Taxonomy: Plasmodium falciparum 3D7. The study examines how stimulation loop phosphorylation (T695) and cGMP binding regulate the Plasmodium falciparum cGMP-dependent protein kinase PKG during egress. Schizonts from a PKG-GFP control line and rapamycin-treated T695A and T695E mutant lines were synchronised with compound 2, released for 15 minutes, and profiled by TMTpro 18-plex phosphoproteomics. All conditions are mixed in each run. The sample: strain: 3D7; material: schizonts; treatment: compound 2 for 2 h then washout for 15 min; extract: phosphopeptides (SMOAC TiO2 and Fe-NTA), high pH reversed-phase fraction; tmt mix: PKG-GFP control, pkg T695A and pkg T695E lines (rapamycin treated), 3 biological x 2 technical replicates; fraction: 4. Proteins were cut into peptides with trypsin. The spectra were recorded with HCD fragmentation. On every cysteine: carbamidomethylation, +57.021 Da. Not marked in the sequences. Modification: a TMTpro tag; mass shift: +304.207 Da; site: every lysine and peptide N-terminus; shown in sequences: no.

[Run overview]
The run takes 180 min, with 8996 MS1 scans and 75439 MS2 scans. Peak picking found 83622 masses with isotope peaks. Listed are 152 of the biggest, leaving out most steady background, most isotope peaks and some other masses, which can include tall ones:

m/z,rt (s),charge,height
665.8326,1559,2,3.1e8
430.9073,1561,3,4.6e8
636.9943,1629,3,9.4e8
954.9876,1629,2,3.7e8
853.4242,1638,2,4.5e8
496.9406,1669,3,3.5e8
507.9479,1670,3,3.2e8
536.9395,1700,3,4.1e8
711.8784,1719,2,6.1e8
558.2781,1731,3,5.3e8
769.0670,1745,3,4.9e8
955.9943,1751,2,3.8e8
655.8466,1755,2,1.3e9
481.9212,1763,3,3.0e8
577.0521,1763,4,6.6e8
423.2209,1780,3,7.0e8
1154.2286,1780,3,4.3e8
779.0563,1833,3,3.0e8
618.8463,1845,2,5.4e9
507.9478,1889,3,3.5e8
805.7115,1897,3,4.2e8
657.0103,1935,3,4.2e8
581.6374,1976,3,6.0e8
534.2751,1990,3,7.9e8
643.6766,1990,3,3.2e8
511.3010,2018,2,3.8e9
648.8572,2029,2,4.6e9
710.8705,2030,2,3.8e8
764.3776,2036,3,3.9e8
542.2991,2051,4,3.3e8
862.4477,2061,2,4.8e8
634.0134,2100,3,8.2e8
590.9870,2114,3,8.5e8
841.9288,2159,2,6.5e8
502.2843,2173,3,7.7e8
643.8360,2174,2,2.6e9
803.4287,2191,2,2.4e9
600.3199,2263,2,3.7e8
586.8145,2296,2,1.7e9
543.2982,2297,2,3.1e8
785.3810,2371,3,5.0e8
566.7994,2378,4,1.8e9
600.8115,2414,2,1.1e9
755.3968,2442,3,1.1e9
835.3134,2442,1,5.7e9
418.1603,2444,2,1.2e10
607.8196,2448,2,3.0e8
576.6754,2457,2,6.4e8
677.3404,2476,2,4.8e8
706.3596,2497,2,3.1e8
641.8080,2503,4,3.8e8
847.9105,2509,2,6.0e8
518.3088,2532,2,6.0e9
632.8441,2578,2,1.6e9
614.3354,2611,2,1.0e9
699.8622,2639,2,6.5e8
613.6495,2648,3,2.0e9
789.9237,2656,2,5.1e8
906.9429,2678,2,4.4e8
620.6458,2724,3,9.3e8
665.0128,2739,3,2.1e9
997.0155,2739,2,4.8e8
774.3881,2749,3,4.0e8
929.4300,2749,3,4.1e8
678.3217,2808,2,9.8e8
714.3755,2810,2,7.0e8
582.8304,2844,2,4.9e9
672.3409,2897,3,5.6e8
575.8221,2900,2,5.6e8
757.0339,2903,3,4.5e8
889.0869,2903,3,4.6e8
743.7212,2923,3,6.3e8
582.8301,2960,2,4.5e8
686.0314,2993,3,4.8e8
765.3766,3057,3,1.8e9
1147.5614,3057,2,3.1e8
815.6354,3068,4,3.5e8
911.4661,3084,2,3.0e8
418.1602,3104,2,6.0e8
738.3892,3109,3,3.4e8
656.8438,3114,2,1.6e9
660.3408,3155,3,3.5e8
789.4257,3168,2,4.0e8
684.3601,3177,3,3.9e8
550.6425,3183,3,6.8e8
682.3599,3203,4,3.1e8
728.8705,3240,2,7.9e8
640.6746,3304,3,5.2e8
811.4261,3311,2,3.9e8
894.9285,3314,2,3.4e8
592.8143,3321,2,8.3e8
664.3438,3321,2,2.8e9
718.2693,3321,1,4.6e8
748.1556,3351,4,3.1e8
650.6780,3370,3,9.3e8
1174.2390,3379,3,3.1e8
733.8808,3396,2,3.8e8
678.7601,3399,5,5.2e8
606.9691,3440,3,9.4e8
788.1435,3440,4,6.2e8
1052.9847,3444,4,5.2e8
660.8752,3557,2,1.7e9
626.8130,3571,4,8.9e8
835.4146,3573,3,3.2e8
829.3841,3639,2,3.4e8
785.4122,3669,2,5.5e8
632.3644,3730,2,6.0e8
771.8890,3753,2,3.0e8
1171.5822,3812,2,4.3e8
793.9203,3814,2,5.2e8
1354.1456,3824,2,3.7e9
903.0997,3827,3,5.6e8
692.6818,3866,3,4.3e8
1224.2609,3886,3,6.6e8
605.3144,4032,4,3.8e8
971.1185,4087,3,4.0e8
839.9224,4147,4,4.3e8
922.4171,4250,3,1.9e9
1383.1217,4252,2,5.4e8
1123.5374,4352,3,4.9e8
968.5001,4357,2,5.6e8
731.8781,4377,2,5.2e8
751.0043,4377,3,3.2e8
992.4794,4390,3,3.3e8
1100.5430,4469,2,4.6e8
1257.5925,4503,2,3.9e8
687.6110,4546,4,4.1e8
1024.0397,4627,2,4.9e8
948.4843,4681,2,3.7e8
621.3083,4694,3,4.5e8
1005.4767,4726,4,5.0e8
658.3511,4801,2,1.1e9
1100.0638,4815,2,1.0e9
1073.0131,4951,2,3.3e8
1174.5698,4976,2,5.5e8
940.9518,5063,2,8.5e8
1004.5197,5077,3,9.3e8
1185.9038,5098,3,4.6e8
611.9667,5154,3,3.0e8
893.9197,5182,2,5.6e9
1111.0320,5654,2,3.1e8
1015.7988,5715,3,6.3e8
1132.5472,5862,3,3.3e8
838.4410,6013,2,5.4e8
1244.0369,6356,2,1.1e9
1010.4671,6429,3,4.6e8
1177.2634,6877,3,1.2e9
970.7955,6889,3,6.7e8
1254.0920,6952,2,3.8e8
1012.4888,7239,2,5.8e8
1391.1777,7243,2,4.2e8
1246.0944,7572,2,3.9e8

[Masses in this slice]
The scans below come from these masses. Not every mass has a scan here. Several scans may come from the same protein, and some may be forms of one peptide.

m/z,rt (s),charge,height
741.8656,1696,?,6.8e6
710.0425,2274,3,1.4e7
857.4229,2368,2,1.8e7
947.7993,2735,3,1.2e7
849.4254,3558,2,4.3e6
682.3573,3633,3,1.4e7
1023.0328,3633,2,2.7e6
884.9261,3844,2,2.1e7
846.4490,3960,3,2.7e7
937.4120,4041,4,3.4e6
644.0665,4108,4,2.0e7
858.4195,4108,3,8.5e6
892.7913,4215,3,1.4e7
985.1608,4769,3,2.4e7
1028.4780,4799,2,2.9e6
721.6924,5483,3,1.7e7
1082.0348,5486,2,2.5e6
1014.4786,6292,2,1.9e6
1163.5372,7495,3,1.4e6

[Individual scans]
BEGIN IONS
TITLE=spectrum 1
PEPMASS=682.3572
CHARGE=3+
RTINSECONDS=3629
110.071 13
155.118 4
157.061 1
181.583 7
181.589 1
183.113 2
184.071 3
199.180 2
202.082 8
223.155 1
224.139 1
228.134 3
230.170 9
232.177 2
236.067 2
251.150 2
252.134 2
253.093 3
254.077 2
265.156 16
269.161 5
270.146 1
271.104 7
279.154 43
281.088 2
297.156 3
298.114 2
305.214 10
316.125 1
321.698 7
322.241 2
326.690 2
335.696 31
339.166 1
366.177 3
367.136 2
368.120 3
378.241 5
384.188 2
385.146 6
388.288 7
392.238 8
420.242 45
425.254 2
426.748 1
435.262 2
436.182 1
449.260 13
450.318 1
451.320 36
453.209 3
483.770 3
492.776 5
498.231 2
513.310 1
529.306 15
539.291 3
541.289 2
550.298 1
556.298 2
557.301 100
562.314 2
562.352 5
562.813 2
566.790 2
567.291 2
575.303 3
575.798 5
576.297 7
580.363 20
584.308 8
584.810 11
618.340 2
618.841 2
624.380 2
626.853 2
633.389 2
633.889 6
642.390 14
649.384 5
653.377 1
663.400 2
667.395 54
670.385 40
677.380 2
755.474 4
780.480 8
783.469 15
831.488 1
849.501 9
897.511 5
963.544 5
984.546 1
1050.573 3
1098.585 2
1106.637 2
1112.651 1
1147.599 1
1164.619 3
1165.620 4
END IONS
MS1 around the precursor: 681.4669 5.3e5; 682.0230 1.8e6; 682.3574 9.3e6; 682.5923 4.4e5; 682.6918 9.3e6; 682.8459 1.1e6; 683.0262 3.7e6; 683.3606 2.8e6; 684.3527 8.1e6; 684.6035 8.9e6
Rank 1: DHLINSNS[Phospho]ISEK
Posterior probability: 99%
Alternatives: nothing close
Protein: Bromodomain protein, putative (PF3D7_1234100, Q8I581)
Ions assigned:
557.301: b(2)
667.395: y(3)
420.242: b(1)
279.154: b(2) 2+
670.385: b(3)
451.320: y(1)
335.696: b(3) 2+
580.363: y(2)
783.469: b(4)
529.306: a(2)
642.390: a(3)
449.260: b(5) 2+
110.071: immonium H
584.810: b(8)-H3PO4 2+ 13C
305.214: whole tag
849.501: y(5)-H3PO4
584.308: b(8)-H3PO4 2+
392.238: b(4) 2+
202.082: internal NS
780.480: y(4)
897.511: b(5)
963.544: y(6)-H3PO4
492.776: b(6) 2+
649.384: y(3)-H2O
562.352: y(2)-H2O
1165.620: y(8)-H3PO4 13C
755.474: a(4)
1164.619: y(8)-H3PO4
483.770: b(6)-H2O 2+
1050.573: y(7)-H3PO4
368.120: internal S[Phospho]IS
228.134: internal IN
184.071: internal NS-H2O
539.291: b(2)-H2O
253.093: internal S[Phospho]I-CO
251.150: internal HL
425.254: y(5)-H3PO4 2+
1098.585: b(7)
326.690: b(3)-H2O 2+
541.289: b(7)-NH3 2+
281.088: internal S[Phospho]I
298.114: internal NSN-H2O
270.146: b(2)-H2O 2+
316.125: internal NSN
984.546: b(6)
223.155: internal HL-CO

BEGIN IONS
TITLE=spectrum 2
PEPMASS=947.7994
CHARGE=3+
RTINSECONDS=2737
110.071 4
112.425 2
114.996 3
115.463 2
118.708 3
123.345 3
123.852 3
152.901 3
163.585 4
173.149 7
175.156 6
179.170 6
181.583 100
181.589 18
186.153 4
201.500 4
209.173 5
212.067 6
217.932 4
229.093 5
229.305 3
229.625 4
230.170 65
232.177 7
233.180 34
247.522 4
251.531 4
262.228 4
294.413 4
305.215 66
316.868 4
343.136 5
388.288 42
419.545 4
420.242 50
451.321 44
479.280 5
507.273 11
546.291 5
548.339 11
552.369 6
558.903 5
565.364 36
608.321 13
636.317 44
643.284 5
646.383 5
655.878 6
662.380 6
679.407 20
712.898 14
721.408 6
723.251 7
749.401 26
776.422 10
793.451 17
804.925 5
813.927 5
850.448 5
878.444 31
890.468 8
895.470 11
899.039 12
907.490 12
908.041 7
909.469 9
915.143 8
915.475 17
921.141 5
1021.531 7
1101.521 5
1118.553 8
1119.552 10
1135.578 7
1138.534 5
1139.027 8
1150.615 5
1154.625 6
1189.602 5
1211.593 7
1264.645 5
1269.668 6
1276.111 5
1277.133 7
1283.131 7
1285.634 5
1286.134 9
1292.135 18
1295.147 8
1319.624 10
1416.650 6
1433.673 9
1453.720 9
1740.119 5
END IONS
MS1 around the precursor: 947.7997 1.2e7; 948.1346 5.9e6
Rank 1: DSELEKNS[Phospho]DNNNNNNK
Posterior probability: 99%
Alternatives: nothing close
Protein: Bromodomain protein, putative (PF3D7_1234100, Q8I581)
Ions assigned:
305.215: whole tag
420.242: b(1)
636.317: b(3)
451.321: y(1)
565.364: y(2)
878.444: b(5)
749.401: b(4)
679.407: y(3)
915.475: precursor-H3PO4 3+ 13C
793.451: y(4)
712.898: b(7) 2+
608.321: a(3)
907.490: y(5)
507.273: b(2)
548.339: y(2)-NH3
1119.552: y(7)-NH3 13C
776.422: y(4)-NH3
1319.624: y(9)-H3PO4
1433.673: y(10)-H3PO4
1118.553: y(7)-NH3
1139.027: b(14) 2+
890.468: y(5)-NH3
915.143: precursor-H3PO4 3+
1135.578: y(7)
1021.531: y(6)
721.408: a(4)
655.878: b(6) 2+
662.380: y(3)-NH3
804.925: b(9)-H3PO4 2+
850.448: a(5)
479.280: a(2)
343.136: internal NNN

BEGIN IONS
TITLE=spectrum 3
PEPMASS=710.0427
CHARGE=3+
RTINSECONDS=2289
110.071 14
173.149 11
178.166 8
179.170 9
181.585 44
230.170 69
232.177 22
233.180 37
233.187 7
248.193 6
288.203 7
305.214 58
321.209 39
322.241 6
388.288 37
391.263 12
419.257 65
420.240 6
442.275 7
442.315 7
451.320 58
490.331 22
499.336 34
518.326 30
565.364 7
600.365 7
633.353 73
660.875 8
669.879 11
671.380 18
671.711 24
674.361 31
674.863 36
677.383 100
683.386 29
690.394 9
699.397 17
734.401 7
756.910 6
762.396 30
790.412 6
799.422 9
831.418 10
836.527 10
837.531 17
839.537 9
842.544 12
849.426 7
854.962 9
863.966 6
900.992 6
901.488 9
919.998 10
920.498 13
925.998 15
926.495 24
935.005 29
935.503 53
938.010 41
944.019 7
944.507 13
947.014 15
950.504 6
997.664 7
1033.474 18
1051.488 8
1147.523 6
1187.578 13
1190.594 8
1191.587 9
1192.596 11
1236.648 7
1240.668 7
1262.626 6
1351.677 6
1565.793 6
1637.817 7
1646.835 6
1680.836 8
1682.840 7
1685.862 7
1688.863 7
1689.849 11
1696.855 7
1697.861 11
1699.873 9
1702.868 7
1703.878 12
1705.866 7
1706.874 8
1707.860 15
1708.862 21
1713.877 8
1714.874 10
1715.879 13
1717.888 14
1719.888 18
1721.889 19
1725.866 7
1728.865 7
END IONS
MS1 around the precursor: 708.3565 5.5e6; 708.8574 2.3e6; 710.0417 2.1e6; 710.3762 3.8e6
Rank 1: NVDES[Phospho]SDNKK
Posterior probability: 65%
Alternatives: NVDESS[Phospho]DNKK (35%)
The peaks do not settle the modification site.
Protein: Bromodomain protein, putative (PF3D7_1234100, Q8I581)
Ions assigned, taking the likeliest candidate:
677.383: precursor-H3PO4 3+
633.353: b(3)
419.257: b(1)
305.214: whole tag
451.320: y(1)
674.863: y(6)-H2O 2+
499.336: y(3) 2+
762.396: b(4)
518.326: b(2)
490.331: a(2)
1033.474: b(7)-H3PO4
699.397: y(7)-H3PO4 2+
391.263: a(1)
831.418: b(5)-H3PO4
734.401: a(4)
442.315: y(2) 2+
997.664: y(3)
600.365: y(5) 2+
756.910: y(8)-H3PO4 2+
1147.523: b(8)-H3PO4
790.412: b(9)-H3PO4 2+

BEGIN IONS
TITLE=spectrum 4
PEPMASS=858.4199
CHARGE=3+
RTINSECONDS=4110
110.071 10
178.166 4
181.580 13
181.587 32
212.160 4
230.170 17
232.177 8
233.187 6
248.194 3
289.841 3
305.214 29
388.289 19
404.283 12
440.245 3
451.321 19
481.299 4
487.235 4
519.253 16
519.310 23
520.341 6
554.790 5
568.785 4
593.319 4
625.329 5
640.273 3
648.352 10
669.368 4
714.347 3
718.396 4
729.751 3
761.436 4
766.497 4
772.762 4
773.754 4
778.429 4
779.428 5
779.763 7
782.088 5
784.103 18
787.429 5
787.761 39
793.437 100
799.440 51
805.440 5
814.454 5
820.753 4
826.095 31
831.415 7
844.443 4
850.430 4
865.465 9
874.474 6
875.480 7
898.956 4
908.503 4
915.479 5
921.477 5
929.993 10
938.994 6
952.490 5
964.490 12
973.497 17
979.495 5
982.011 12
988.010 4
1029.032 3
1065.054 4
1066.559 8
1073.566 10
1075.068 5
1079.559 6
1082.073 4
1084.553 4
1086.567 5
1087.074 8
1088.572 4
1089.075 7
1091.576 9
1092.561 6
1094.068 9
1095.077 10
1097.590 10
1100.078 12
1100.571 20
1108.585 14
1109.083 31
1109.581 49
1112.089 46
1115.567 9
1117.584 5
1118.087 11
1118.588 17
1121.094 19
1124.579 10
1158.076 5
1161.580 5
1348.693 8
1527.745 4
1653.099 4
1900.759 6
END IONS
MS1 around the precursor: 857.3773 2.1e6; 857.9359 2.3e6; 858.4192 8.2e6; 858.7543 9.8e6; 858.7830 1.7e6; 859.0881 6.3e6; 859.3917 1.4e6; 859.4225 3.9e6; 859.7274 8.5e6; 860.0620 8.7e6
Rank 1: VDEINMNNLS[Phospho]RRES[Phospho]K
Posterior probability: 90%
Alternatives: nothing close
Protein: Bromodomain protein, putative (PF3D7_1234100, Q8I581)
Ions assigned:
305.214: whole tag
519.310: b(2)
451.321: y(1)
404.283: b(1)
648.352: b(3)
875.480: b(5)
520.341: y(2)-H3PO4
761.436: b(4)
481.299: y(5)-H3PO4 2+

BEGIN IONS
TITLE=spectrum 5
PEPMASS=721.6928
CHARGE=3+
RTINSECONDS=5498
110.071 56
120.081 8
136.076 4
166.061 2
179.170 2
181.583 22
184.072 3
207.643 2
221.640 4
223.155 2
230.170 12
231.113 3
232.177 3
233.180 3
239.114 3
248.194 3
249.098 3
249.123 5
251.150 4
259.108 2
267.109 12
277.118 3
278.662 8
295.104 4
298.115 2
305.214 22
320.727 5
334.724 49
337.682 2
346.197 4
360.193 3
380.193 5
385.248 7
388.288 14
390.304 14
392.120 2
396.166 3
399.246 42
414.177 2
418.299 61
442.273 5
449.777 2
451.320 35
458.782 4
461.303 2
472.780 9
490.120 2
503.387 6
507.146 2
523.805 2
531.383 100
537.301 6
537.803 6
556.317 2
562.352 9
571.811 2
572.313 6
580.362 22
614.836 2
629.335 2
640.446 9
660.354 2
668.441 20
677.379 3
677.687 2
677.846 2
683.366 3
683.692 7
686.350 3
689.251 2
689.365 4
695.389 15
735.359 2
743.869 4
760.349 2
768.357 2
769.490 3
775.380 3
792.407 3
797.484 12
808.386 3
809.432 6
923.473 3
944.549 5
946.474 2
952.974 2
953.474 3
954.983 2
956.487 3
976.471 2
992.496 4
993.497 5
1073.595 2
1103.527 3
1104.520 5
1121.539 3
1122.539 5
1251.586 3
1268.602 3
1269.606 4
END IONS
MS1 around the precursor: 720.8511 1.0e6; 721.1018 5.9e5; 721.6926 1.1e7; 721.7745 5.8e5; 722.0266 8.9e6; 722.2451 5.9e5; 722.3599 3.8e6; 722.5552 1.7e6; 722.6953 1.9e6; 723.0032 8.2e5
Rank 1: LIHEFES[Phospho]NNDEK
Posterior probability: 99%
Alternatives: nothing close
Protein: Bromodomain protein, putative (PF3D7_1234100, Q8I581)
Ions assigned:
531.383: b(2)
418.299: b(1)
110.071: immonium H
334.724: b(3) 2+
399.246: b(4) 2+
451.320: y(1)
580.362: y(2)
305.214: whole tag
668.441: b(3)
695.389: y(3)
390.304: a(1)
797.484: b(4)
267.109: internal HE
562.352: y(2)-H2O
472.780: b(5) 2+
640.446: a(3)
120.081: immonium F
809.432: y(4)
537.803: b(6) 2+ 13C
537.301: b(6) 2+
503.387: a(2)
380.193: internal IHE
993.497: y(6)-H3PO4 13C
249.123: internal EF-CO
944.549: b(5)
1269.606: y(8)-H3PO4 13C
992.496: y(6)-H3PO4
251.150: internal IH
769.490: a(4)
239.114: internal HE-CO
396.166: internal HEF-H2O
923.473: y(5)
1268.602: y(8)-H3PO4
277.118: internal EF
249.098: internal HE-H2O
1121.539: y(7)-H3PO4
677.379: y(3)-H2O
792.407: y(4)-NH3
1073.595: b(6)
223.155: internal IH-CO
259.108: internal EF-H2O
571.811: b(7)-H3PO4 2+
414.177: internal HEF

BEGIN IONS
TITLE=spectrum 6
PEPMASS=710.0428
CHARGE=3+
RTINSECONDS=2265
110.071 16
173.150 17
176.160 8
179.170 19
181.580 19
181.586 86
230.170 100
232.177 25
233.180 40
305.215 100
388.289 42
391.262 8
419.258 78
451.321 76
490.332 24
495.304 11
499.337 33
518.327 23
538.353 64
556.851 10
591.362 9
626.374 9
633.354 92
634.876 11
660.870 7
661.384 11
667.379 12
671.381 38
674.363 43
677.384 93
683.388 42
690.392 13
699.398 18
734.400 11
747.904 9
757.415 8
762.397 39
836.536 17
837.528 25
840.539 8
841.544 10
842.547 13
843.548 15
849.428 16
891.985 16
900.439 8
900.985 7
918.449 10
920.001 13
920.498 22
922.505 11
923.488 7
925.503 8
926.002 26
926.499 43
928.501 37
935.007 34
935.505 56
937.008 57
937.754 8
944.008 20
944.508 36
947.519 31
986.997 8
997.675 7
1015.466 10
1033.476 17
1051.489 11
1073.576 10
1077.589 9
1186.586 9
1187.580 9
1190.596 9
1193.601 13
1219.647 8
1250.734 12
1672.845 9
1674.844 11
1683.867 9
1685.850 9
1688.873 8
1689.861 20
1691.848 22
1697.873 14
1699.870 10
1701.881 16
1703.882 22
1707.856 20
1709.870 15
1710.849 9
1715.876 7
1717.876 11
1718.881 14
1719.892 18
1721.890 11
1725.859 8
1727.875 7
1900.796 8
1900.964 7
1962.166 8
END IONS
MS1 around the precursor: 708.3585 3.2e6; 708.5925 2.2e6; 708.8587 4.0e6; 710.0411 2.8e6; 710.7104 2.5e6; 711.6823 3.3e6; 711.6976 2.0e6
Rank 1: NVDESS[Phospho]DNKK
Posterior probability: 99%
Alternatives: nothing close
Protein: Bromodomain protein, putative (PF3D7_1234100, Q8I581)
Ions assigned:
305.215: whole tag
677.384: precursor-H3PO4 3+
633.354: b(3)
419.258: b(1)
451.321: y(1)
762.397: b(4)
499.337: y(3) 2+
490.332: a(2)
518.327: b(2)
1691.848: y(9)-H2O
699.398: y(7)-H3PO4 2+
1033.476: b(7)-H3PO4
849.428: b(5)
1709.870: y(9)
734.400: a(4)
634.876: y(6)-H3PO4 2+
918.449: b(6)-H3PO4
556.851: y(4) 2+
591.362: y(5)-H3PO4 2+
391.262: a(1)
997.675: y(3)

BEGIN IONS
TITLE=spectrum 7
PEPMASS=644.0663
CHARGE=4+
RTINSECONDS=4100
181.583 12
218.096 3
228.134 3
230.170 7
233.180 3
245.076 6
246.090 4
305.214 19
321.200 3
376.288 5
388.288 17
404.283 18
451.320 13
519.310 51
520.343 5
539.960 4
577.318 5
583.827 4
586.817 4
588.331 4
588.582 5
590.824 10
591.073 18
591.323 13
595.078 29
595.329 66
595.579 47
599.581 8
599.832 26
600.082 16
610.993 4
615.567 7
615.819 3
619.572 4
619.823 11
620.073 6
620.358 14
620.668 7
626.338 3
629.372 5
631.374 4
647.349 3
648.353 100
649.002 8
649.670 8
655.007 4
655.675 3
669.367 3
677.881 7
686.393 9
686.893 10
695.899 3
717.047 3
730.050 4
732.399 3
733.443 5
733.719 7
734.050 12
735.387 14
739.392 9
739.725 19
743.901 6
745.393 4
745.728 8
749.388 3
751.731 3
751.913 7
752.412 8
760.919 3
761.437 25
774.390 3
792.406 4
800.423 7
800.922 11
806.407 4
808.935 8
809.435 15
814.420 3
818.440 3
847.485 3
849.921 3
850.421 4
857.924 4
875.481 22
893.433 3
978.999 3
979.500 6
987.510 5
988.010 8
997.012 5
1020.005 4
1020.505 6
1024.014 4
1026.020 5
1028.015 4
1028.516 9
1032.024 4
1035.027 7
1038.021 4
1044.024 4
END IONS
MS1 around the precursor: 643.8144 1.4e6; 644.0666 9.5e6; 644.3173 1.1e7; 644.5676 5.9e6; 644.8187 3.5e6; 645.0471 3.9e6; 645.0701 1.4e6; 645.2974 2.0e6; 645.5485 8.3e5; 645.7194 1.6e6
The same neutral mass as scan 4, at another charge and at about the same time. Shared peaks include scan 4's b(1), b(2), b(3), b(4), b(5) and y(1).
Rank 1: VDEINMNNLS[Phospho]RRES[Phospho]K
Posterior probability: 99%
Alternatives: nothing close
Protein: Bromodomain protein, putative (PF3D7_1234100, Q8I581)
Ions assigned:
648.353: b(3)
519.310: b(2)
761.437: b(4)
875.481: b(5)
305.214: whole tag
404.283: b(1)
620.358: a(3)
735.387: y(9)-H3PO4 2+
451.320: y(1)
733.443: a(4)
520.343: y(2)-H3PO4
376.288: a(1)
857.924: y(11)-H3PO4 2+
619.572: precursor-H3PO4 4+
847.485: a(5)

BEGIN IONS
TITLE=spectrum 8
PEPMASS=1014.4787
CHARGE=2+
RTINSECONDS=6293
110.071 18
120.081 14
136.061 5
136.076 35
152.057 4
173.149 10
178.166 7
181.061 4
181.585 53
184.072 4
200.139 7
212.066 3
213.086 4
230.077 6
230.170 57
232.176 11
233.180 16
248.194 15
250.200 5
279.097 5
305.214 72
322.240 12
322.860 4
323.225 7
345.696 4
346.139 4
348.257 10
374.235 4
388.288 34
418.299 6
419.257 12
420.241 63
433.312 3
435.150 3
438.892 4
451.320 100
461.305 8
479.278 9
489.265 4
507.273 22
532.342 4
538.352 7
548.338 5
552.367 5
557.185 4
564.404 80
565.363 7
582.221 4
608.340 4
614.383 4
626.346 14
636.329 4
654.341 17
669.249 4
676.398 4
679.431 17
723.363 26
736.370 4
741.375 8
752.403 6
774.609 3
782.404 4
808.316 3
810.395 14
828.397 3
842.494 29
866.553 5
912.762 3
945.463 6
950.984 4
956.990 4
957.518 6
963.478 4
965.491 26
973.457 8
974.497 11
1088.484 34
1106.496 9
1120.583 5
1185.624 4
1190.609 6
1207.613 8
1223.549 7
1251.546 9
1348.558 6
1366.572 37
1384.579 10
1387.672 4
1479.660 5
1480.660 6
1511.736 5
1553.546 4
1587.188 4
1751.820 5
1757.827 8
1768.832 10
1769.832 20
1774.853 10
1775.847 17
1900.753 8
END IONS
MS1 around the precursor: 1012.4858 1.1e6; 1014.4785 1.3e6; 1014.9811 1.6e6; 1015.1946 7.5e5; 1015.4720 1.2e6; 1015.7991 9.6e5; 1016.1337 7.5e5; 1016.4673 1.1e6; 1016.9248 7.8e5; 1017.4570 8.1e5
Rank 1: DSFS[Phospho]SYDYDLK
Posterior probability: 55%
Alternatives: DSFSS[Phospho]YDYDLK (45%)
The peaks do not settle the modification site.
Protein: Bromodomain protein, putative (PF3D7_1234100, Q8I581)
Ions assigned, taking the likeliest candidate:
451.320: y(1)
564.404: y(2)
305.214: whole tag
420.241: b(1)
1366.572: b(9)-H3PO4
136.076: immonium Y
1088.484: b(7)-H3PO4
842.494: y(4)
965.491: precursor-H3PO4 2+
723.363: b(4)-H3PO4
507.273: b(2)
654.341: b(3)
679.431: y(3)
120.081: immonium F
626.346: a(3)
810.395: b(5)-H3PO4
479.278: a(2)
1251.546: b(8)-H3PO4
1207.613: y(7)
973.457: b(6)-H3PO4
957.518: y(5)
1480.660: b(10)-H3PO4 13C
1120.583: y(6)
279.097: internal YD
1479.660: b(10)-H3PO4
636.329: b(3)-H2O
489.265: b(2)-H2O
557.185: internal YDYD
433.312: y(1)-H2O

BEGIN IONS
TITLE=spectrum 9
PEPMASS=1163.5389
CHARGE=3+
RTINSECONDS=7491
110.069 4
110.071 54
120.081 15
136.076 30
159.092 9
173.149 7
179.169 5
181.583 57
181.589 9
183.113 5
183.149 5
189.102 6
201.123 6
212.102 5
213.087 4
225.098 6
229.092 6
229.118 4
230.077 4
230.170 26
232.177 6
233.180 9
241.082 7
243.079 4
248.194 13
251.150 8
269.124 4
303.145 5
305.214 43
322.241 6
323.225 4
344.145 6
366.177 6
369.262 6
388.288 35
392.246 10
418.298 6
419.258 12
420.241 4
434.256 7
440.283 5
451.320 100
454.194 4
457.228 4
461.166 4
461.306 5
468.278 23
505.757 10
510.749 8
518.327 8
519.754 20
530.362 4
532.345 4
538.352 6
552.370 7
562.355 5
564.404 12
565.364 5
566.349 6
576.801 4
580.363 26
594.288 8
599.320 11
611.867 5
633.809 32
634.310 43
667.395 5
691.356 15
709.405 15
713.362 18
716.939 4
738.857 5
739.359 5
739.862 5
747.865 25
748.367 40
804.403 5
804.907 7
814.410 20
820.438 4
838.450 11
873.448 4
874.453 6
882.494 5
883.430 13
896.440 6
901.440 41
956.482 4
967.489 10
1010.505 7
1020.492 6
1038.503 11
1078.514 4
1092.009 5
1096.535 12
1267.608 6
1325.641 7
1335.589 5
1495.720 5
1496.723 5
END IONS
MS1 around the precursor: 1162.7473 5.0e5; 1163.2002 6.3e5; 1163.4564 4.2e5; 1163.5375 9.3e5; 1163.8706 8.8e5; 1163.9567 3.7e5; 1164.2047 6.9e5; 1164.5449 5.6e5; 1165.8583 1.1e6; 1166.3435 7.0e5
Rank 1: YMNTSHLDLDINS[Phospho]FEDIEEEEEK
Posterior probability: 99%
Alternatives: nothing close
Protein: Bromodomain protein, putative (PF3D7_1234100, Q8I581)
Ions assigned:
451.320: y(1)
110.071: immonium H
305.214: whole tag
634.310: b(8) 2+ 13C
901.440: b(5)
748.367: b(10) 2+ 13C
633.809: b(8) 2+
136.076: immonium Y
580.363: y(2)
747.865: b(10) 2+
468.278: b(1)
814.410: b(4)
519.754: b(6) 2+
713.362: b(3)
120.081: immonium F
709.405: y(3)
883.430: b(5)-H2O
1096.535: y(6)
599.320: b(2)
1038.503: b(6)
838.450: y(4)
967.489: y(5)
510.749: b(6)-H2O 2+
251.150: internal HL
804.907: b(11) 2+ 13C
1010.505: a(6)
201.123: internal LD-CO
1020.492: b(6)-H2O
344.145: internal DLD
366.177: internal HLD
225.098: internal SH
739.862: b(10)-NH3 2+ 13C
440.283: a(1)
739.359: b(10)-NH3 2+
562.355: y(2)-H2O
804.403: b(11) 2+
738.857: b(10)-H2O 2+
1078.514: y(6)-H2O
457.228: internal LDLD
873.448: a(5)
820.438: y(4)-H2O
229.118: internal LD

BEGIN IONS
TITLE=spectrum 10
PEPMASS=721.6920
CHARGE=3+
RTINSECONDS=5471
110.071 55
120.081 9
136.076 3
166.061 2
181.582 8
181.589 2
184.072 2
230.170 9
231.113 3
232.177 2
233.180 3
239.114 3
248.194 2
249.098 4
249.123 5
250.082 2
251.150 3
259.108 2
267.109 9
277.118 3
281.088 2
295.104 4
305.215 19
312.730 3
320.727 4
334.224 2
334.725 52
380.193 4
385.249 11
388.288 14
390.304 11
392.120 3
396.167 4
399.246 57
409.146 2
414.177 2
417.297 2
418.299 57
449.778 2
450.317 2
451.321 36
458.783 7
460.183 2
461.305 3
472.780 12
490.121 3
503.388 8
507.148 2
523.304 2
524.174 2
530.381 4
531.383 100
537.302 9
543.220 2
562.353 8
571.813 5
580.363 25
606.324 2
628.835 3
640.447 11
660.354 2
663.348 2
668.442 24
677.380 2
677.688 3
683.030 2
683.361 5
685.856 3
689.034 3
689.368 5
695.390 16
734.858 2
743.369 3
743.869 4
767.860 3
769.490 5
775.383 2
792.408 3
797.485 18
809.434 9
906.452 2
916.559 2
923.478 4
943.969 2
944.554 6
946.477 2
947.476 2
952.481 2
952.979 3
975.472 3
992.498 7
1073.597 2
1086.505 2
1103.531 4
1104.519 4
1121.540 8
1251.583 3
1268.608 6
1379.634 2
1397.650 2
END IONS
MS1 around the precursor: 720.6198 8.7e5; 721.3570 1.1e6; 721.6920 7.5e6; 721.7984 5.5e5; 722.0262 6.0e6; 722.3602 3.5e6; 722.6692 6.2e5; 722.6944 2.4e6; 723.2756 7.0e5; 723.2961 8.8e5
The same precursor as scan 5 and at about the same time. Shared peaks include that scan's b(5) 2+, b(6), b(6) 2+, y(1), y(2), y(3), y(4) and y(5).
Rank 1: LIHEFES[Phospho]NNDEK
Posterior probability: 99%
Alternatives: nothing close
Protein: Bromodomain protein, putative (PF3D7_1234100, Q8I581)
Ions assigned:
531.383: b(2)
399.246: b(4) 2+
418.299: b(1)
110.071: immonium H
334.725: b(3) 2+
451.321: y(1)
580.363: y(2)
668.442: b(3)
305.215: whole tag
797.485: b(4)
695.390: y(3)
472.780: b(5) 2+
390.304: a(1)
640.447: a(3)
267.109: internal HE
537.302: b(6) 2+
809.434: y(4)
120.081: immonium F
562.353: y(2)-H2O
1121.540: y(7)-H3PO4
503.388: a(2)
992.498: y(6)-H3PO4
1268.608: y(8)-H3PO4
944.554: b(5)
571.813: b(7)-H3PO4 2+
769.490: a(4)
249.123: internal EF-CO
689.368: precursor-H3PO4 3+ 13C
743.869: b(10)-H3PO4 2+ 13C
396.167: internal HEF-H2O
380.193: internal IHE
923.478: y(5)
249.098: internal HE-H2O
743.369: b(10)-H3PO4 2+
685.856: b(9)-H3PO4 2+
251.150: internal IH
792.408: y(4)-NH3
689.034: precursor-H3PO4 3+
239.114: internal HE-CO
628.835: b(8)-H3PO4 2+
767.860: y(10)-H3PO4 2+
277.118: internal EF
414.177: internal HEF
906.452: y(5)-NH3
1397.650: y(9)-H3PO4
677.380: y(3)-H2O
259.108: internal EF-H2O
1073.597: b(6)
543.220: internal HEFE
916.559: a(5)

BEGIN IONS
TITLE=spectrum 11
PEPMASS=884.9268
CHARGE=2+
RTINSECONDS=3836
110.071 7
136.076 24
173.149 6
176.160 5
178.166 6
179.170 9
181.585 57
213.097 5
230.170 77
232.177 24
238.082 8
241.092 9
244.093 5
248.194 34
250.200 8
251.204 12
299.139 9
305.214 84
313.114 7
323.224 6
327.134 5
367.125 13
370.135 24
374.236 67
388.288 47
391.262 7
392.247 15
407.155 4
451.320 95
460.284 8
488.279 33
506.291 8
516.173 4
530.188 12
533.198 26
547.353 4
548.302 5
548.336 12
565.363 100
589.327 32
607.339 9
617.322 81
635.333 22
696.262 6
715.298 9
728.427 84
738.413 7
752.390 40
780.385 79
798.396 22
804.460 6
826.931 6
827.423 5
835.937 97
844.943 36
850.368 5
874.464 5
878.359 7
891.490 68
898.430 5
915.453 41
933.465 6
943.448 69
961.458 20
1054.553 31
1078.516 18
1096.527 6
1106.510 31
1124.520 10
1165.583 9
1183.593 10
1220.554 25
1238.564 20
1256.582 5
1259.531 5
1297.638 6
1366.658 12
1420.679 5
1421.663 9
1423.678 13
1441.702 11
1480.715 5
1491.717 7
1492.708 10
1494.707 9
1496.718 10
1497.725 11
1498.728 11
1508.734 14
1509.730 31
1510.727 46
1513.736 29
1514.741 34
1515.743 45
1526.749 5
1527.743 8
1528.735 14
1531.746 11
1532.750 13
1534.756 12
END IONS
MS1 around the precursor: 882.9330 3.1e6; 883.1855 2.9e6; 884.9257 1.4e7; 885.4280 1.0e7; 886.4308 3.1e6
Rank 1: S[Phospho]NEYYYNK
Posterior probability: 99%
Alternatives: nothing close
Protein: Bromodomain protein, putative (PF3D7_1234100, Q8I581)
Ions assigned:
565.363: y(2)
835.937: precursor-H3PO4 2+
451.320: y(1)
305.214: whole tag
728.427: y(3)
617.322: b(3)-H3PO4
780.385: b(4)-H3PO4
943.448: b(5)-H3PO4
891.490: y(4)
488.279: b(2)-H3PO4
1106.510: b(6)-H3PO4
1054.553: y(5)
1220.554: b(7)-H3PO4
136.076: immonium Y
548.336: y(2)-NH3
1183.593: y(6)
715.298: b(3)
1165.583: y(6)-H2O
878.359: b(4)
1297.638: y(7)
874.464: y(4)-NH3
850.368: a(4)
547.353: y(2)-H2O
407.155: internal NEY

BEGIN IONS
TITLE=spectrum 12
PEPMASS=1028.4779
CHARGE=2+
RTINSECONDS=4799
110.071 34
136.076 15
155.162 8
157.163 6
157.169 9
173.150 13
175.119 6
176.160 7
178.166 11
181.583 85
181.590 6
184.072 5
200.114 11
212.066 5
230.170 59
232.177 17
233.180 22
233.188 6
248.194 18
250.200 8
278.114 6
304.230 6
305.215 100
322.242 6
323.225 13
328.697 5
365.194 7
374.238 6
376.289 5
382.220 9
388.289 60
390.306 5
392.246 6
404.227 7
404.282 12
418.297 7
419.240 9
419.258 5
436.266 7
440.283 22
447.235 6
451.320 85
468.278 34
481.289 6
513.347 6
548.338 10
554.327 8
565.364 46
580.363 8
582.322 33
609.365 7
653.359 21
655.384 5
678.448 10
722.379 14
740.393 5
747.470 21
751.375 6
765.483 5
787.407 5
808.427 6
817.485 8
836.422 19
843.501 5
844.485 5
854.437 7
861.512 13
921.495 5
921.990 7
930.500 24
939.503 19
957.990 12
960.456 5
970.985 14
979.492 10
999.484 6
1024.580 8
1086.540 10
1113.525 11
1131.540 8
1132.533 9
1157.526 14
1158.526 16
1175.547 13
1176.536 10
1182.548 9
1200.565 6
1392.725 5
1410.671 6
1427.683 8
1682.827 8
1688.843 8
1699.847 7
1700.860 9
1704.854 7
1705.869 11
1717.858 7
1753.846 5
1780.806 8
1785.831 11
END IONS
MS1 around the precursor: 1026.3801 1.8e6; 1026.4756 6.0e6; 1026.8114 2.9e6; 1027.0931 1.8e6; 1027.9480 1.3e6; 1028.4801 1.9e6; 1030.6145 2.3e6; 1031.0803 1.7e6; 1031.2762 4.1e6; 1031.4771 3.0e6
Rank 1: YNAS[Phospho]NYNS[Phospho]LNK
Posterior probability: 99%
Alternatives: nothing close
Protein: Bromodomain protein, putative (PF3D7_1234100, Q8I581)
Ions assigned:
305.215: whole tag
451.320: y(1)
565.364: y(2)
468.278: b(1)
582.322: b(2)
440.283: a(1)
653.359: b(3)
747.470: y(4)-H3PO4
836.422: b(5)-H3PO4
136.076: immonium Y
722.379: b(4)-H3PO4
861.512: y(5)-H3PO4
1113.525: b(7)-H3PO4
979.492: precursor-H3PO4 2+
548.338: y(2)-NH3
678.448: y(3)
1024.580: y(6)-H3PO4
554.327: a(2)
999.484: b(6)-H3PO4

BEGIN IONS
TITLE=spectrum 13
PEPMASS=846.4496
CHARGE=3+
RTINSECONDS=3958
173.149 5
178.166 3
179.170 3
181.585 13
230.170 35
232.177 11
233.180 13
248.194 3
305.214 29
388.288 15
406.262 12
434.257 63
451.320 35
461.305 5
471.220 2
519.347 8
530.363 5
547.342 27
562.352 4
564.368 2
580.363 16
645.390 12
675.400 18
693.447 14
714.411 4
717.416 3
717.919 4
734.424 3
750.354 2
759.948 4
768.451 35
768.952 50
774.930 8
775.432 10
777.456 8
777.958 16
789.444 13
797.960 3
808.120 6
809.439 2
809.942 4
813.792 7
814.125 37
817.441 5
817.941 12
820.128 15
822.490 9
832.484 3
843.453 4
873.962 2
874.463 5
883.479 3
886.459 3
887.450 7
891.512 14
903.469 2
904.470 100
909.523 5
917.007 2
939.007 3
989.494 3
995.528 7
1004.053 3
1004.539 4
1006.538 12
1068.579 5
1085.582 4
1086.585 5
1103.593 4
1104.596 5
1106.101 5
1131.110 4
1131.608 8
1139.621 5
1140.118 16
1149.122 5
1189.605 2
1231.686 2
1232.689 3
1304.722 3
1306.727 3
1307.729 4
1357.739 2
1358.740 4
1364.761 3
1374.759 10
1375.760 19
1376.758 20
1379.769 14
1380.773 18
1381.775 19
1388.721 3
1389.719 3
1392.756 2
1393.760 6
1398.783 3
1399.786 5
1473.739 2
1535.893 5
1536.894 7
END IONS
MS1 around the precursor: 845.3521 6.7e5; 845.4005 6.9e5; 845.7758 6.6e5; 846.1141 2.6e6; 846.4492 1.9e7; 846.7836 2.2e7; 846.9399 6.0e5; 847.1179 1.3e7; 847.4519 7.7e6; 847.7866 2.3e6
Rank 1: EIQNDPKDS[Phospho]ELEK
Posterior probability: 99%
Alternatives: nothing close
Protein: Bromodomain protein, putative (PF3D7_1234100, Q8I581)
Ions assigned:
904.470: b(5)
434.257: b(1)
768.952: y(8)-H3PO4 2+ 13C
768.451: y(8)-H3PO4 2+
451.320: y(1)
305.214: whole tag
547.342: b(2)
675.400: b(3)
580.363: y(2)
693.447: y(3)
891.512: y(5)-H3PO4
789.444: b(4)
645.390: internal DPK
406.262: a(1)
1006.538: y(6)-H3PO4
775.432: b(8) 2+ 13C
822.490: y(4)
519.347: a(2)
774.930: b(8) 2+
813.792: precursor-H3PO4 3+
1536.894: y(8)-H3PO4 13C
887.450: b(5)-NH3
817.441: y(8) 2+
1535.893: y(8)-H3PO4
530.363: internal PK
874.463: b(10)-H3PO4 2+ 13C
717.919: b(7) 2+ 13C
562.352: y(2)-H2O
809.942: b(9)-H3PO4 2+ 13C
717.416: b(7) 2+
886.459: b(5)-H2O
989.494: y(5)
471.220: internal IQND
873.962: b(10)-H3PO4 2+
809.439: b(9)-H3PO4 2+

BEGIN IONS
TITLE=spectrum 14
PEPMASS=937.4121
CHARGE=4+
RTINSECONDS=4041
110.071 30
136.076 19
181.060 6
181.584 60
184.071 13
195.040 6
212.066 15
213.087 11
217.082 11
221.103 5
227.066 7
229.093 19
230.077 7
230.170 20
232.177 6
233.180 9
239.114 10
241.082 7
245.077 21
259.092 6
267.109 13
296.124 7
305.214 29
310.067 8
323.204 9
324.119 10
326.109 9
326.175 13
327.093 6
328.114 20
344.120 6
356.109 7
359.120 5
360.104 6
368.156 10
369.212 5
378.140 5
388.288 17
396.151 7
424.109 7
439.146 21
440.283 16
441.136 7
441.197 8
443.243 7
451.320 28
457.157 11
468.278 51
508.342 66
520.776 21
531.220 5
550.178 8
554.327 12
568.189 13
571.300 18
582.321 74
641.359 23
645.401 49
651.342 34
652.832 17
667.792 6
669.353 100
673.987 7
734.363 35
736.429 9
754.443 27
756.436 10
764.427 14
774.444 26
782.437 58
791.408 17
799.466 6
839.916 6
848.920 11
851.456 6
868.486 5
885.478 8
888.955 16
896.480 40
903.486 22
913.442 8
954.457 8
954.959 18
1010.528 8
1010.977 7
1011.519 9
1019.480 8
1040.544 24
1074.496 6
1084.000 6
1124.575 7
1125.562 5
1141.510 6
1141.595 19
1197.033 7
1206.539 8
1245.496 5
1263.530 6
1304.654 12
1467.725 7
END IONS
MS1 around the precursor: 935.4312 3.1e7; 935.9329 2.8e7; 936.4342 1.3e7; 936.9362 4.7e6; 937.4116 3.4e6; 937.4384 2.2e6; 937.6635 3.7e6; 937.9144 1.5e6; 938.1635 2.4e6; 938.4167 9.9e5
Rank 1: YNSLNNNDEDEET[Phospho]EDIYYTHEEHGK
Posterior probability: 99%
Alternatives: nothing close
Protein: Bromodomain protein, putative (PF3D7_1234100, Q8I581)
Ions assigned:
669.353: b(3)
582.321: b(2)
508.342: y(2)
782.437: b(4)
468.278: b(1)
645.401: y(3)
896.480: b(5)
734.363: y(9) 2+
651.342: b(3)-H2O
110.071: immonium H
305.214: whole tag
451.320: y(1)
754.443: a(4)
774.444: y(4)
1040.544: y(6)
641.359: a(3)
903.486: y(5)
245.077: internal DE
520.776: y(6) 2+
1141.595: y(7)
136.076: immonium Y
229.093: internal NN
571.300: y(7) 2+
652.832: y(8) 2+
440.283: a(1)
764.427: b(4)-H2O
267.109: internal HE
1304.654: y(8)
554.327: a(2)
217.082: internal DE-CO
756.436: y(4)-H2O
368.156: internal THE
239.114: internal TH
323.204: y(3) 2+
885.478: y(5)-H2O
1010.528: b(6)
954.457: y(13)-H3PO4 2+
227.066: internal DE-H2O
230.077: internal ND
241.082: internal EE-H2O
1124.575: b(7)
396.151: internal HEE
443.243: y(5)-H2O 2+
1467.725: y(9)
360.104: internal DED
344.120: internal NND
259.092: internal EE
359.120: internal NDE
531.220: internal YTHE
221.103: internal TH-H2O
868.486: a(5)
378.140: internal HEE-H2O

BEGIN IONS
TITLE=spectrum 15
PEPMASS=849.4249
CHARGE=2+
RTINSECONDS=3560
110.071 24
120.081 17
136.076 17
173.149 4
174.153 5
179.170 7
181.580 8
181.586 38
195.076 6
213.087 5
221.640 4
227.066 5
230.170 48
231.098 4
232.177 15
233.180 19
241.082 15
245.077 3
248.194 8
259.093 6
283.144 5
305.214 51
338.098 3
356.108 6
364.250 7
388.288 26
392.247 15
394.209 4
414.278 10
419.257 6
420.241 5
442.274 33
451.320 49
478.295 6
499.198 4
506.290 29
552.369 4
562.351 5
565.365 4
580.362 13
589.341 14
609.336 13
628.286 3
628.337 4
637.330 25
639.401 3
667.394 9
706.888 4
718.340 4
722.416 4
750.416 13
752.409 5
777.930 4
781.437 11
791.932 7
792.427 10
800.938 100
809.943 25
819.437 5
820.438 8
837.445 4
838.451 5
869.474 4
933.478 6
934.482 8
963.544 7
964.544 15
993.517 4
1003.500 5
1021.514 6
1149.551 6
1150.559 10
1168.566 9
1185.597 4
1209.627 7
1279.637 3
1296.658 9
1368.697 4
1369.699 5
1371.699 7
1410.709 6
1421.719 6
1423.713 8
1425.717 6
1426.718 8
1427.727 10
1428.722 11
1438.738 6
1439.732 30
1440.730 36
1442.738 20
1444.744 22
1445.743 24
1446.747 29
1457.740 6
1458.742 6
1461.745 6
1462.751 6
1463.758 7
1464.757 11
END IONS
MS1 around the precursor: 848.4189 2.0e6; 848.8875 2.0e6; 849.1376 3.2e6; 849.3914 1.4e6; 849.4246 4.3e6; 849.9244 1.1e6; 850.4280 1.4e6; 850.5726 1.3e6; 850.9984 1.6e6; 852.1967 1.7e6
Rank 1: SNMLS[Phospho]NSEK
Posterior probability: 98%
Alternatives: nothing close
Protein: Bromodomain protein, putative (PF3D7_1234100, Q8I581)
Ions assigned:
305.214: whole tag
451.320: y(1)
506.290: b(2)
637.330: b(3)
392.247: b(1)
750.416: b(4)
580.362: y(2)
609.336: a(3)
781.437: y(4)
667.394: y(3)
963.544: y(6)-H3PO4
364.250: a(1)
1149.551: b(8)-H3PO4
478.295: a(2)
933.478: b(6)-H3PO4
819.437: b(5)-H3PO4
562.351: y(2)-H2O
722.416: a(4)

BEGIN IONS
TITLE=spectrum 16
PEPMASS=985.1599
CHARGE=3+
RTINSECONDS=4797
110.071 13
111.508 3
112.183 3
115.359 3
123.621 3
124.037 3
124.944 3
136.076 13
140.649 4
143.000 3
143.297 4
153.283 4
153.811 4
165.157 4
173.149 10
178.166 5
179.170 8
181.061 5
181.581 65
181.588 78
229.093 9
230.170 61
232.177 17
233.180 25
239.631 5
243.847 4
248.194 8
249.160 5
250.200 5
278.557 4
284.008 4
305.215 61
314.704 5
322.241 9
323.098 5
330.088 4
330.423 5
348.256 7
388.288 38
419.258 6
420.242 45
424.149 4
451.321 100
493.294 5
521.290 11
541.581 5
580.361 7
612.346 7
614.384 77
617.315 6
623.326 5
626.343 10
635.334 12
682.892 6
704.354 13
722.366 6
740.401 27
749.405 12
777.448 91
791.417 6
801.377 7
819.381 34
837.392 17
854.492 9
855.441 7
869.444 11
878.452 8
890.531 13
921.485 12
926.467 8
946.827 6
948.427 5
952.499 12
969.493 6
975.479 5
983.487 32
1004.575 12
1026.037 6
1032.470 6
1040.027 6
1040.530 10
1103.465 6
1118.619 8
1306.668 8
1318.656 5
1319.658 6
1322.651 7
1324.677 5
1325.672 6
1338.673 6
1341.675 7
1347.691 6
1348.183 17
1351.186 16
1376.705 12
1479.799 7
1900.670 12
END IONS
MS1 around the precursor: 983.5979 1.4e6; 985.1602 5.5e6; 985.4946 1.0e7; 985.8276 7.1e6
Rank 1: DTNS[Phospho]DKIDEENNIYYK
Posterior probability: 99%
Alternatives: nothing close
Protein: Bromodomain protein, putative (PF3D7_1234100, Q8I581)
Ions assigned:
451.321: y(1)
777.448: y(3)
614.384: y(2)
305.215: whole tag
420.242: b(1)
819.381: b(5)-H3PO4
983.487: b(12)-H3PO4 2+
740.401: b(8)-H3PO4 2+
704.354: b(4)-H3PO4
890.531: y(4)
136.076: immonium Y
1004.575: y(5)
1376.705: y(8)
952.499: precursor-H3PO4 3+
635.334: b(3)
521.290: b(2)
869.444: b(10)-H3PO4 2+
1040.530: b(13)-H3PO4 2+ 13C
626.343: b(6)-H3PO4 2+
229.093: internal NN
1118.619: y(6)
926.467: b(11)-H3PO4 2+
1479.799: b(8)-H3PO4
1032.470: b(12) 2+
682.892: b(7)-H3PO4 2+
1040.027: b(13)-H3PO4 2+
493.294: a(2)

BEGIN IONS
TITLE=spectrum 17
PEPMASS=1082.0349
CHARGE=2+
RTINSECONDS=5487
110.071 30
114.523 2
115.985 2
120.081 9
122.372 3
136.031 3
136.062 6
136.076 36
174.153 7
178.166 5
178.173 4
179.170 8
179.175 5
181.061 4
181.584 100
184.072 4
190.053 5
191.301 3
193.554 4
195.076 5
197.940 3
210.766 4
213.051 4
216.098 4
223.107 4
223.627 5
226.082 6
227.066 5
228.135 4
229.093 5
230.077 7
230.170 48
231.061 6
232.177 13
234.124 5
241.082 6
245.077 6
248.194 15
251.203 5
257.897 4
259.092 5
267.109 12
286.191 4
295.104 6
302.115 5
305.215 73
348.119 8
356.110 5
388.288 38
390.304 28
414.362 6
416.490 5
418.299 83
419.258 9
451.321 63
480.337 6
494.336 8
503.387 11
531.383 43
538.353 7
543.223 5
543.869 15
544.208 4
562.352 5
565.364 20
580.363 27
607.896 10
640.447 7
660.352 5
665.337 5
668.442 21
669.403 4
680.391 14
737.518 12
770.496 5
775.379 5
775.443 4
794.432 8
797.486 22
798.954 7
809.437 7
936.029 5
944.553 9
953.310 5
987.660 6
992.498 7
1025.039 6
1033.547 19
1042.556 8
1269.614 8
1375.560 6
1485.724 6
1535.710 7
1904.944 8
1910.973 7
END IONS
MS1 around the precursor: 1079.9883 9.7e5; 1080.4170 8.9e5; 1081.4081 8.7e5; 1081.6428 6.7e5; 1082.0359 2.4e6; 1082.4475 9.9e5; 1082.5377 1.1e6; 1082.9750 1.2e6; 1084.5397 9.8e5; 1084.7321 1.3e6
Same neutral mass as scan 10, in a different charge state and at about the same time. The peaks in common include scan 10's b(1), b(2), b(3), b(4), b(5), y(1), y(2) and y(4).
Rank 1: LIHEFES[Phospho]NNDEK
Posterior probability: 99%
Alternatives: nothing close
Protein: Bromodomain protein, putative (PF3D7_1234100, Q8I581)
Ions assigned:
418.299: b(1)
305.215: whole tag
451.321: y(1)
531.383: b(2)
110.071: immonium H
390.304: a(1)
580.363: y(2)
797.486: b(4)
668.442: b(3)
503.387: a(2)
120.081: immonium F
944.553: b(5)
640.447: a(3)
992.498: y(6)-H3PO4
809.437: y(4)
1485.724: b(10)-H3PO4
543.223: internal HEFE
562.352: y(2)-H2O

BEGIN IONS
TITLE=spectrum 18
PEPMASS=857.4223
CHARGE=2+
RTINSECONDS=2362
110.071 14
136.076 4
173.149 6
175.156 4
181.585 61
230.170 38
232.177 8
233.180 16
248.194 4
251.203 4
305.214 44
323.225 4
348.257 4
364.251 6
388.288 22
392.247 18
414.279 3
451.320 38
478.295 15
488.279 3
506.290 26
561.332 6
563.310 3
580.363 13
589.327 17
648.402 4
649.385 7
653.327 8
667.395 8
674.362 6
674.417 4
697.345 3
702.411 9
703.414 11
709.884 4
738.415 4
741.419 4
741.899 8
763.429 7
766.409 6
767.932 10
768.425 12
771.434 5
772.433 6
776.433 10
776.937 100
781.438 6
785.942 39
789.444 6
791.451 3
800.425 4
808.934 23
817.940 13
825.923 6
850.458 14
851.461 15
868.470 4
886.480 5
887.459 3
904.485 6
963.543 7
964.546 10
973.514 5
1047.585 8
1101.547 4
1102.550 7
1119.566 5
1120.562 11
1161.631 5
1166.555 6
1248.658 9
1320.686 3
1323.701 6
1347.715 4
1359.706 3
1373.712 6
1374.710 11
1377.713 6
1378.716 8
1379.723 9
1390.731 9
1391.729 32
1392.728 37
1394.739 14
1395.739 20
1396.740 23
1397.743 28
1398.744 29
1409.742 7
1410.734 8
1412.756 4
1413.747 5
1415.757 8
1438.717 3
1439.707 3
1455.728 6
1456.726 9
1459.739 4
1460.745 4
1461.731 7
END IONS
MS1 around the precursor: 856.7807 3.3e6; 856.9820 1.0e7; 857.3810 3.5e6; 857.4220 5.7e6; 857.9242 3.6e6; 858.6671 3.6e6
Compared with scan 15, the neutral mass is about 15.99 Da heavier. Shared peaks include scan 15's b(1), b(2), y(1), y(2), y(3) and y(4). Shifted by that mass: that scan's b(3) to 653.327, b(4) to 766.409.
Rank 1: SNM[Oxidation]LS[Phospho]NSEK
Posterior probability: 99%
Alternatives: nothing close
Protein: Bromodomain protein, putative (PF3D7_1234100, Q8I581)
Ions assigned:
305.214: whole tag
451.320: y(1)
506.290: b(2)
392.247: b(1)
589.327: b(3)-CH4SO
478.295: a(2)
850.458: y(5)-H3PO4
580.363: y(2)
702.411: b(4)-CH4SO
667.395: y(3)
653.327: b(3)
763.429: y(4)-H2O
963.543: y(6)-H3PO4
649.385: y(3)-H2O
781.438: y(4)
364.251: a(1)
766.409: b(4)
738.415: a(4)
488.279: b(2)-H2O

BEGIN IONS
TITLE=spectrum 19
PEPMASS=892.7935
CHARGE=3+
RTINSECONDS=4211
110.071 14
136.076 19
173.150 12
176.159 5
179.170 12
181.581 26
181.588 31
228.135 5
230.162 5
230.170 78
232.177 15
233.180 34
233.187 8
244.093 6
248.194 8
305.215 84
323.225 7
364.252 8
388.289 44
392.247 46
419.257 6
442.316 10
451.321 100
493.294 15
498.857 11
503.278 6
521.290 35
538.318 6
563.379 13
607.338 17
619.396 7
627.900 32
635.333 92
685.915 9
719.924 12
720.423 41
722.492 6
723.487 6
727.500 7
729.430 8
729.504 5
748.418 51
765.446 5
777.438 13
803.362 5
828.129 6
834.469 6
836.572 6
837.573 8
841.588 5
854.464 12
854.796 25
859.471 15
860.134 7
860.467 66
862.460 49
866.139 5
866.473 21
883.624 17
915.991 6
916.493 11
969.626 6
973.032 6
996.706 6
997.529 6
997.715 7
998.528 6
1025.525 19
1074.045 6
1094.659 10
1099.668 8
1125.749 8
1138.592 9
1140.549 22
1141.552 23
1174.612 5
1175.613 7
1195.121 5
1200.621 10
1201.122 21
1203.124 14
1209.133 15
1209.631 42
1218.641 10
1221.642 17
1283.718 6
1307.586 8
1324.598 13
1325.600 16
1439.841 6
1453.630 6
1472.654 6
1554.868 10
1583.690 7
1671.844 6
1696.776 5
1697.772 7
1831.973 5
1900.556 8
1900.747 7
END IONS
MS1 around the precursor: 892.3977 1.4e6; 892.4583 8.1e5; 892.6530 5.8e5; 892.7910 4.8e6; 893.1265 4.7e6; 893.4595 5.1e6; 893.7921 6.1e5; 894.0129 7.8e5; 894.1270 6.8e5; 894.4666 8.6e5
Rank 1: SENINYDS[Phospho]DEELKK
Posterior probability: 99%
Alternatives: nothing close
Protein: Bromodomain protein, putative (PF3D7_1234100, Q8I581)
Ions assigned:
451.321: y(1)
635.333: b(3)
305.215: whole tag
748.418: b(4)
862.460: b(5)
392.247: b(1)
720.423: a(4)
521.290: b(2)
627.900: y(5) 2+
1141.552: b(7) 13C
1140.549: b(7)
1025.525: b(6)
136.076: immonium Y
607.338: a(3)
883.624: y(2)
1325.600: b(9)-H3PO4 13C
493.294: a(2)
563.379: y(4) 2+
777.438: y(8)-H3PO4 2+
1324.598: b(9)-H3PO4
719.924: y(7)-H3PO4 2+
498.857: y(3) 2+
916.493: y(10)-H3PO4 2+ 13C
442.316: y(2) 2+
364.252: a(1)
1125.749: y(4)
997.715: y(3) 13C
860.134: precursor-H3PO4 3+
834.469: a(5)
998.528: a(6) 13C
996.706: y(3)
1453.630: b(10)-H3PO4
915.991: y(10)-H3PO4 2+
503.278: b(2)-H2O
997.529: a(6)

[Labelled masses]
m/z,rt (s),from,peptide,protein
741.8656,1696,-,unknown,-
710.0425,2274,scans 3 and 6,NVDESS[Phospho]DNKK,"Bromodomain protein, putative (Q8I581)"
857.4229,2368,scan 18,SNM[Oxidation]LS[Phospho]NSEK,"Bromodomain protein, putative (Q8I581)"
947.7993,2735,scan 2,DSELEKNS[Phospho]DNNNNNNK,"Bromodomain protein, putative (Q8I581)"
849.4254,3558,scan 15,SNMLS[Phospho]NSEK,"Bromodomain protein, putative (Q8I581)"
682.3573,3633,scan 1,DHLINSNS[Phospho]ISEK,"Bromodomain protein, putative (Q8I581)"
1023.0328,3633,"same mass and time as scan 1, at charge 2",DHLINSNS[Phospho]ISEK,"Bromodomain protein, putative (Q8I581)"
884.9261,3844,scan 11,S[Phospho]NEYYYNK,"Bromodomain protein, putative (Q8I581)"
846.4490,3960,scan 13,EIQNDPKDS[Phospho]ELEK,"Bromodomain protein, putative (Q8I581)"
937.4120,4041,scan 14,YNSLNNNDEDEET[Phospho]EDIYYTHEEHGK,"Bromodomain protein, putative (Q8I581)"
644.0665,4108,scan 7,VDEINMNNLS[Phospho]RRES[Phospho]K,"Bromodomain protein, putative (Q8I581)"
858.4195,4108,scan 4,VDEINMNNLS[Phospho]RRES[Phospho]K,"Bromodomain protein, putative (Q8I581)"
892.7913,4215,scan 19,SENINYDS[Phospho]DEELKK,"Bromodomain protein, putative (Q8I581)"
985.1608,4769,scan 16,DTNS[Phospho]DKIDEENNIYYK,"Bromodomain protein, putative (Q8I581)"
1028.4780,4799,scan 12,YNAS[Phospho]NYNS[Phospho]LNK,"Bromodomain protein, putative (Q8I581)"
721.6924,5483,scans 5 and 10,LIHEFES[Phospho]NNDEK,"Bromodomain protein, putative (Q8I581)"
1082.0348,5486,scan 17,LIHEFES[Phospho]NNDEK,"Bromodomain protein, putative (Q8I581)"
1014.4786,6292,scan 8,DSFS[Phospho]SYDYDLK (site uncertain),"Bromodomain protein, putative (Q8I581)"
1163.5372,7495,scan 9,YMNTSHLDLDINS[Phospho]FEDIEEEEEK,"Bromodomain protein, putative (Q8I581)"

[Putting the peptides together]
- Scans 1, 2, 3, 4, 5, 6, 7, 8, 9, 10, 11, 12, 13, 14, 15, 16, 17, 18 and 19: 14 peptides of Bromodomain protein, putative (PF3D7_1234100, Q8I581). These scans cover residues 39-53, 705-715, 951-959, 1680-1702, 1821-1831, 1870-1885, 2312-2323, 2430-2443, 2445-2467, 3528-3537, 3613-3637, 3643-3650 and 3862-3873 of its 3896 residues.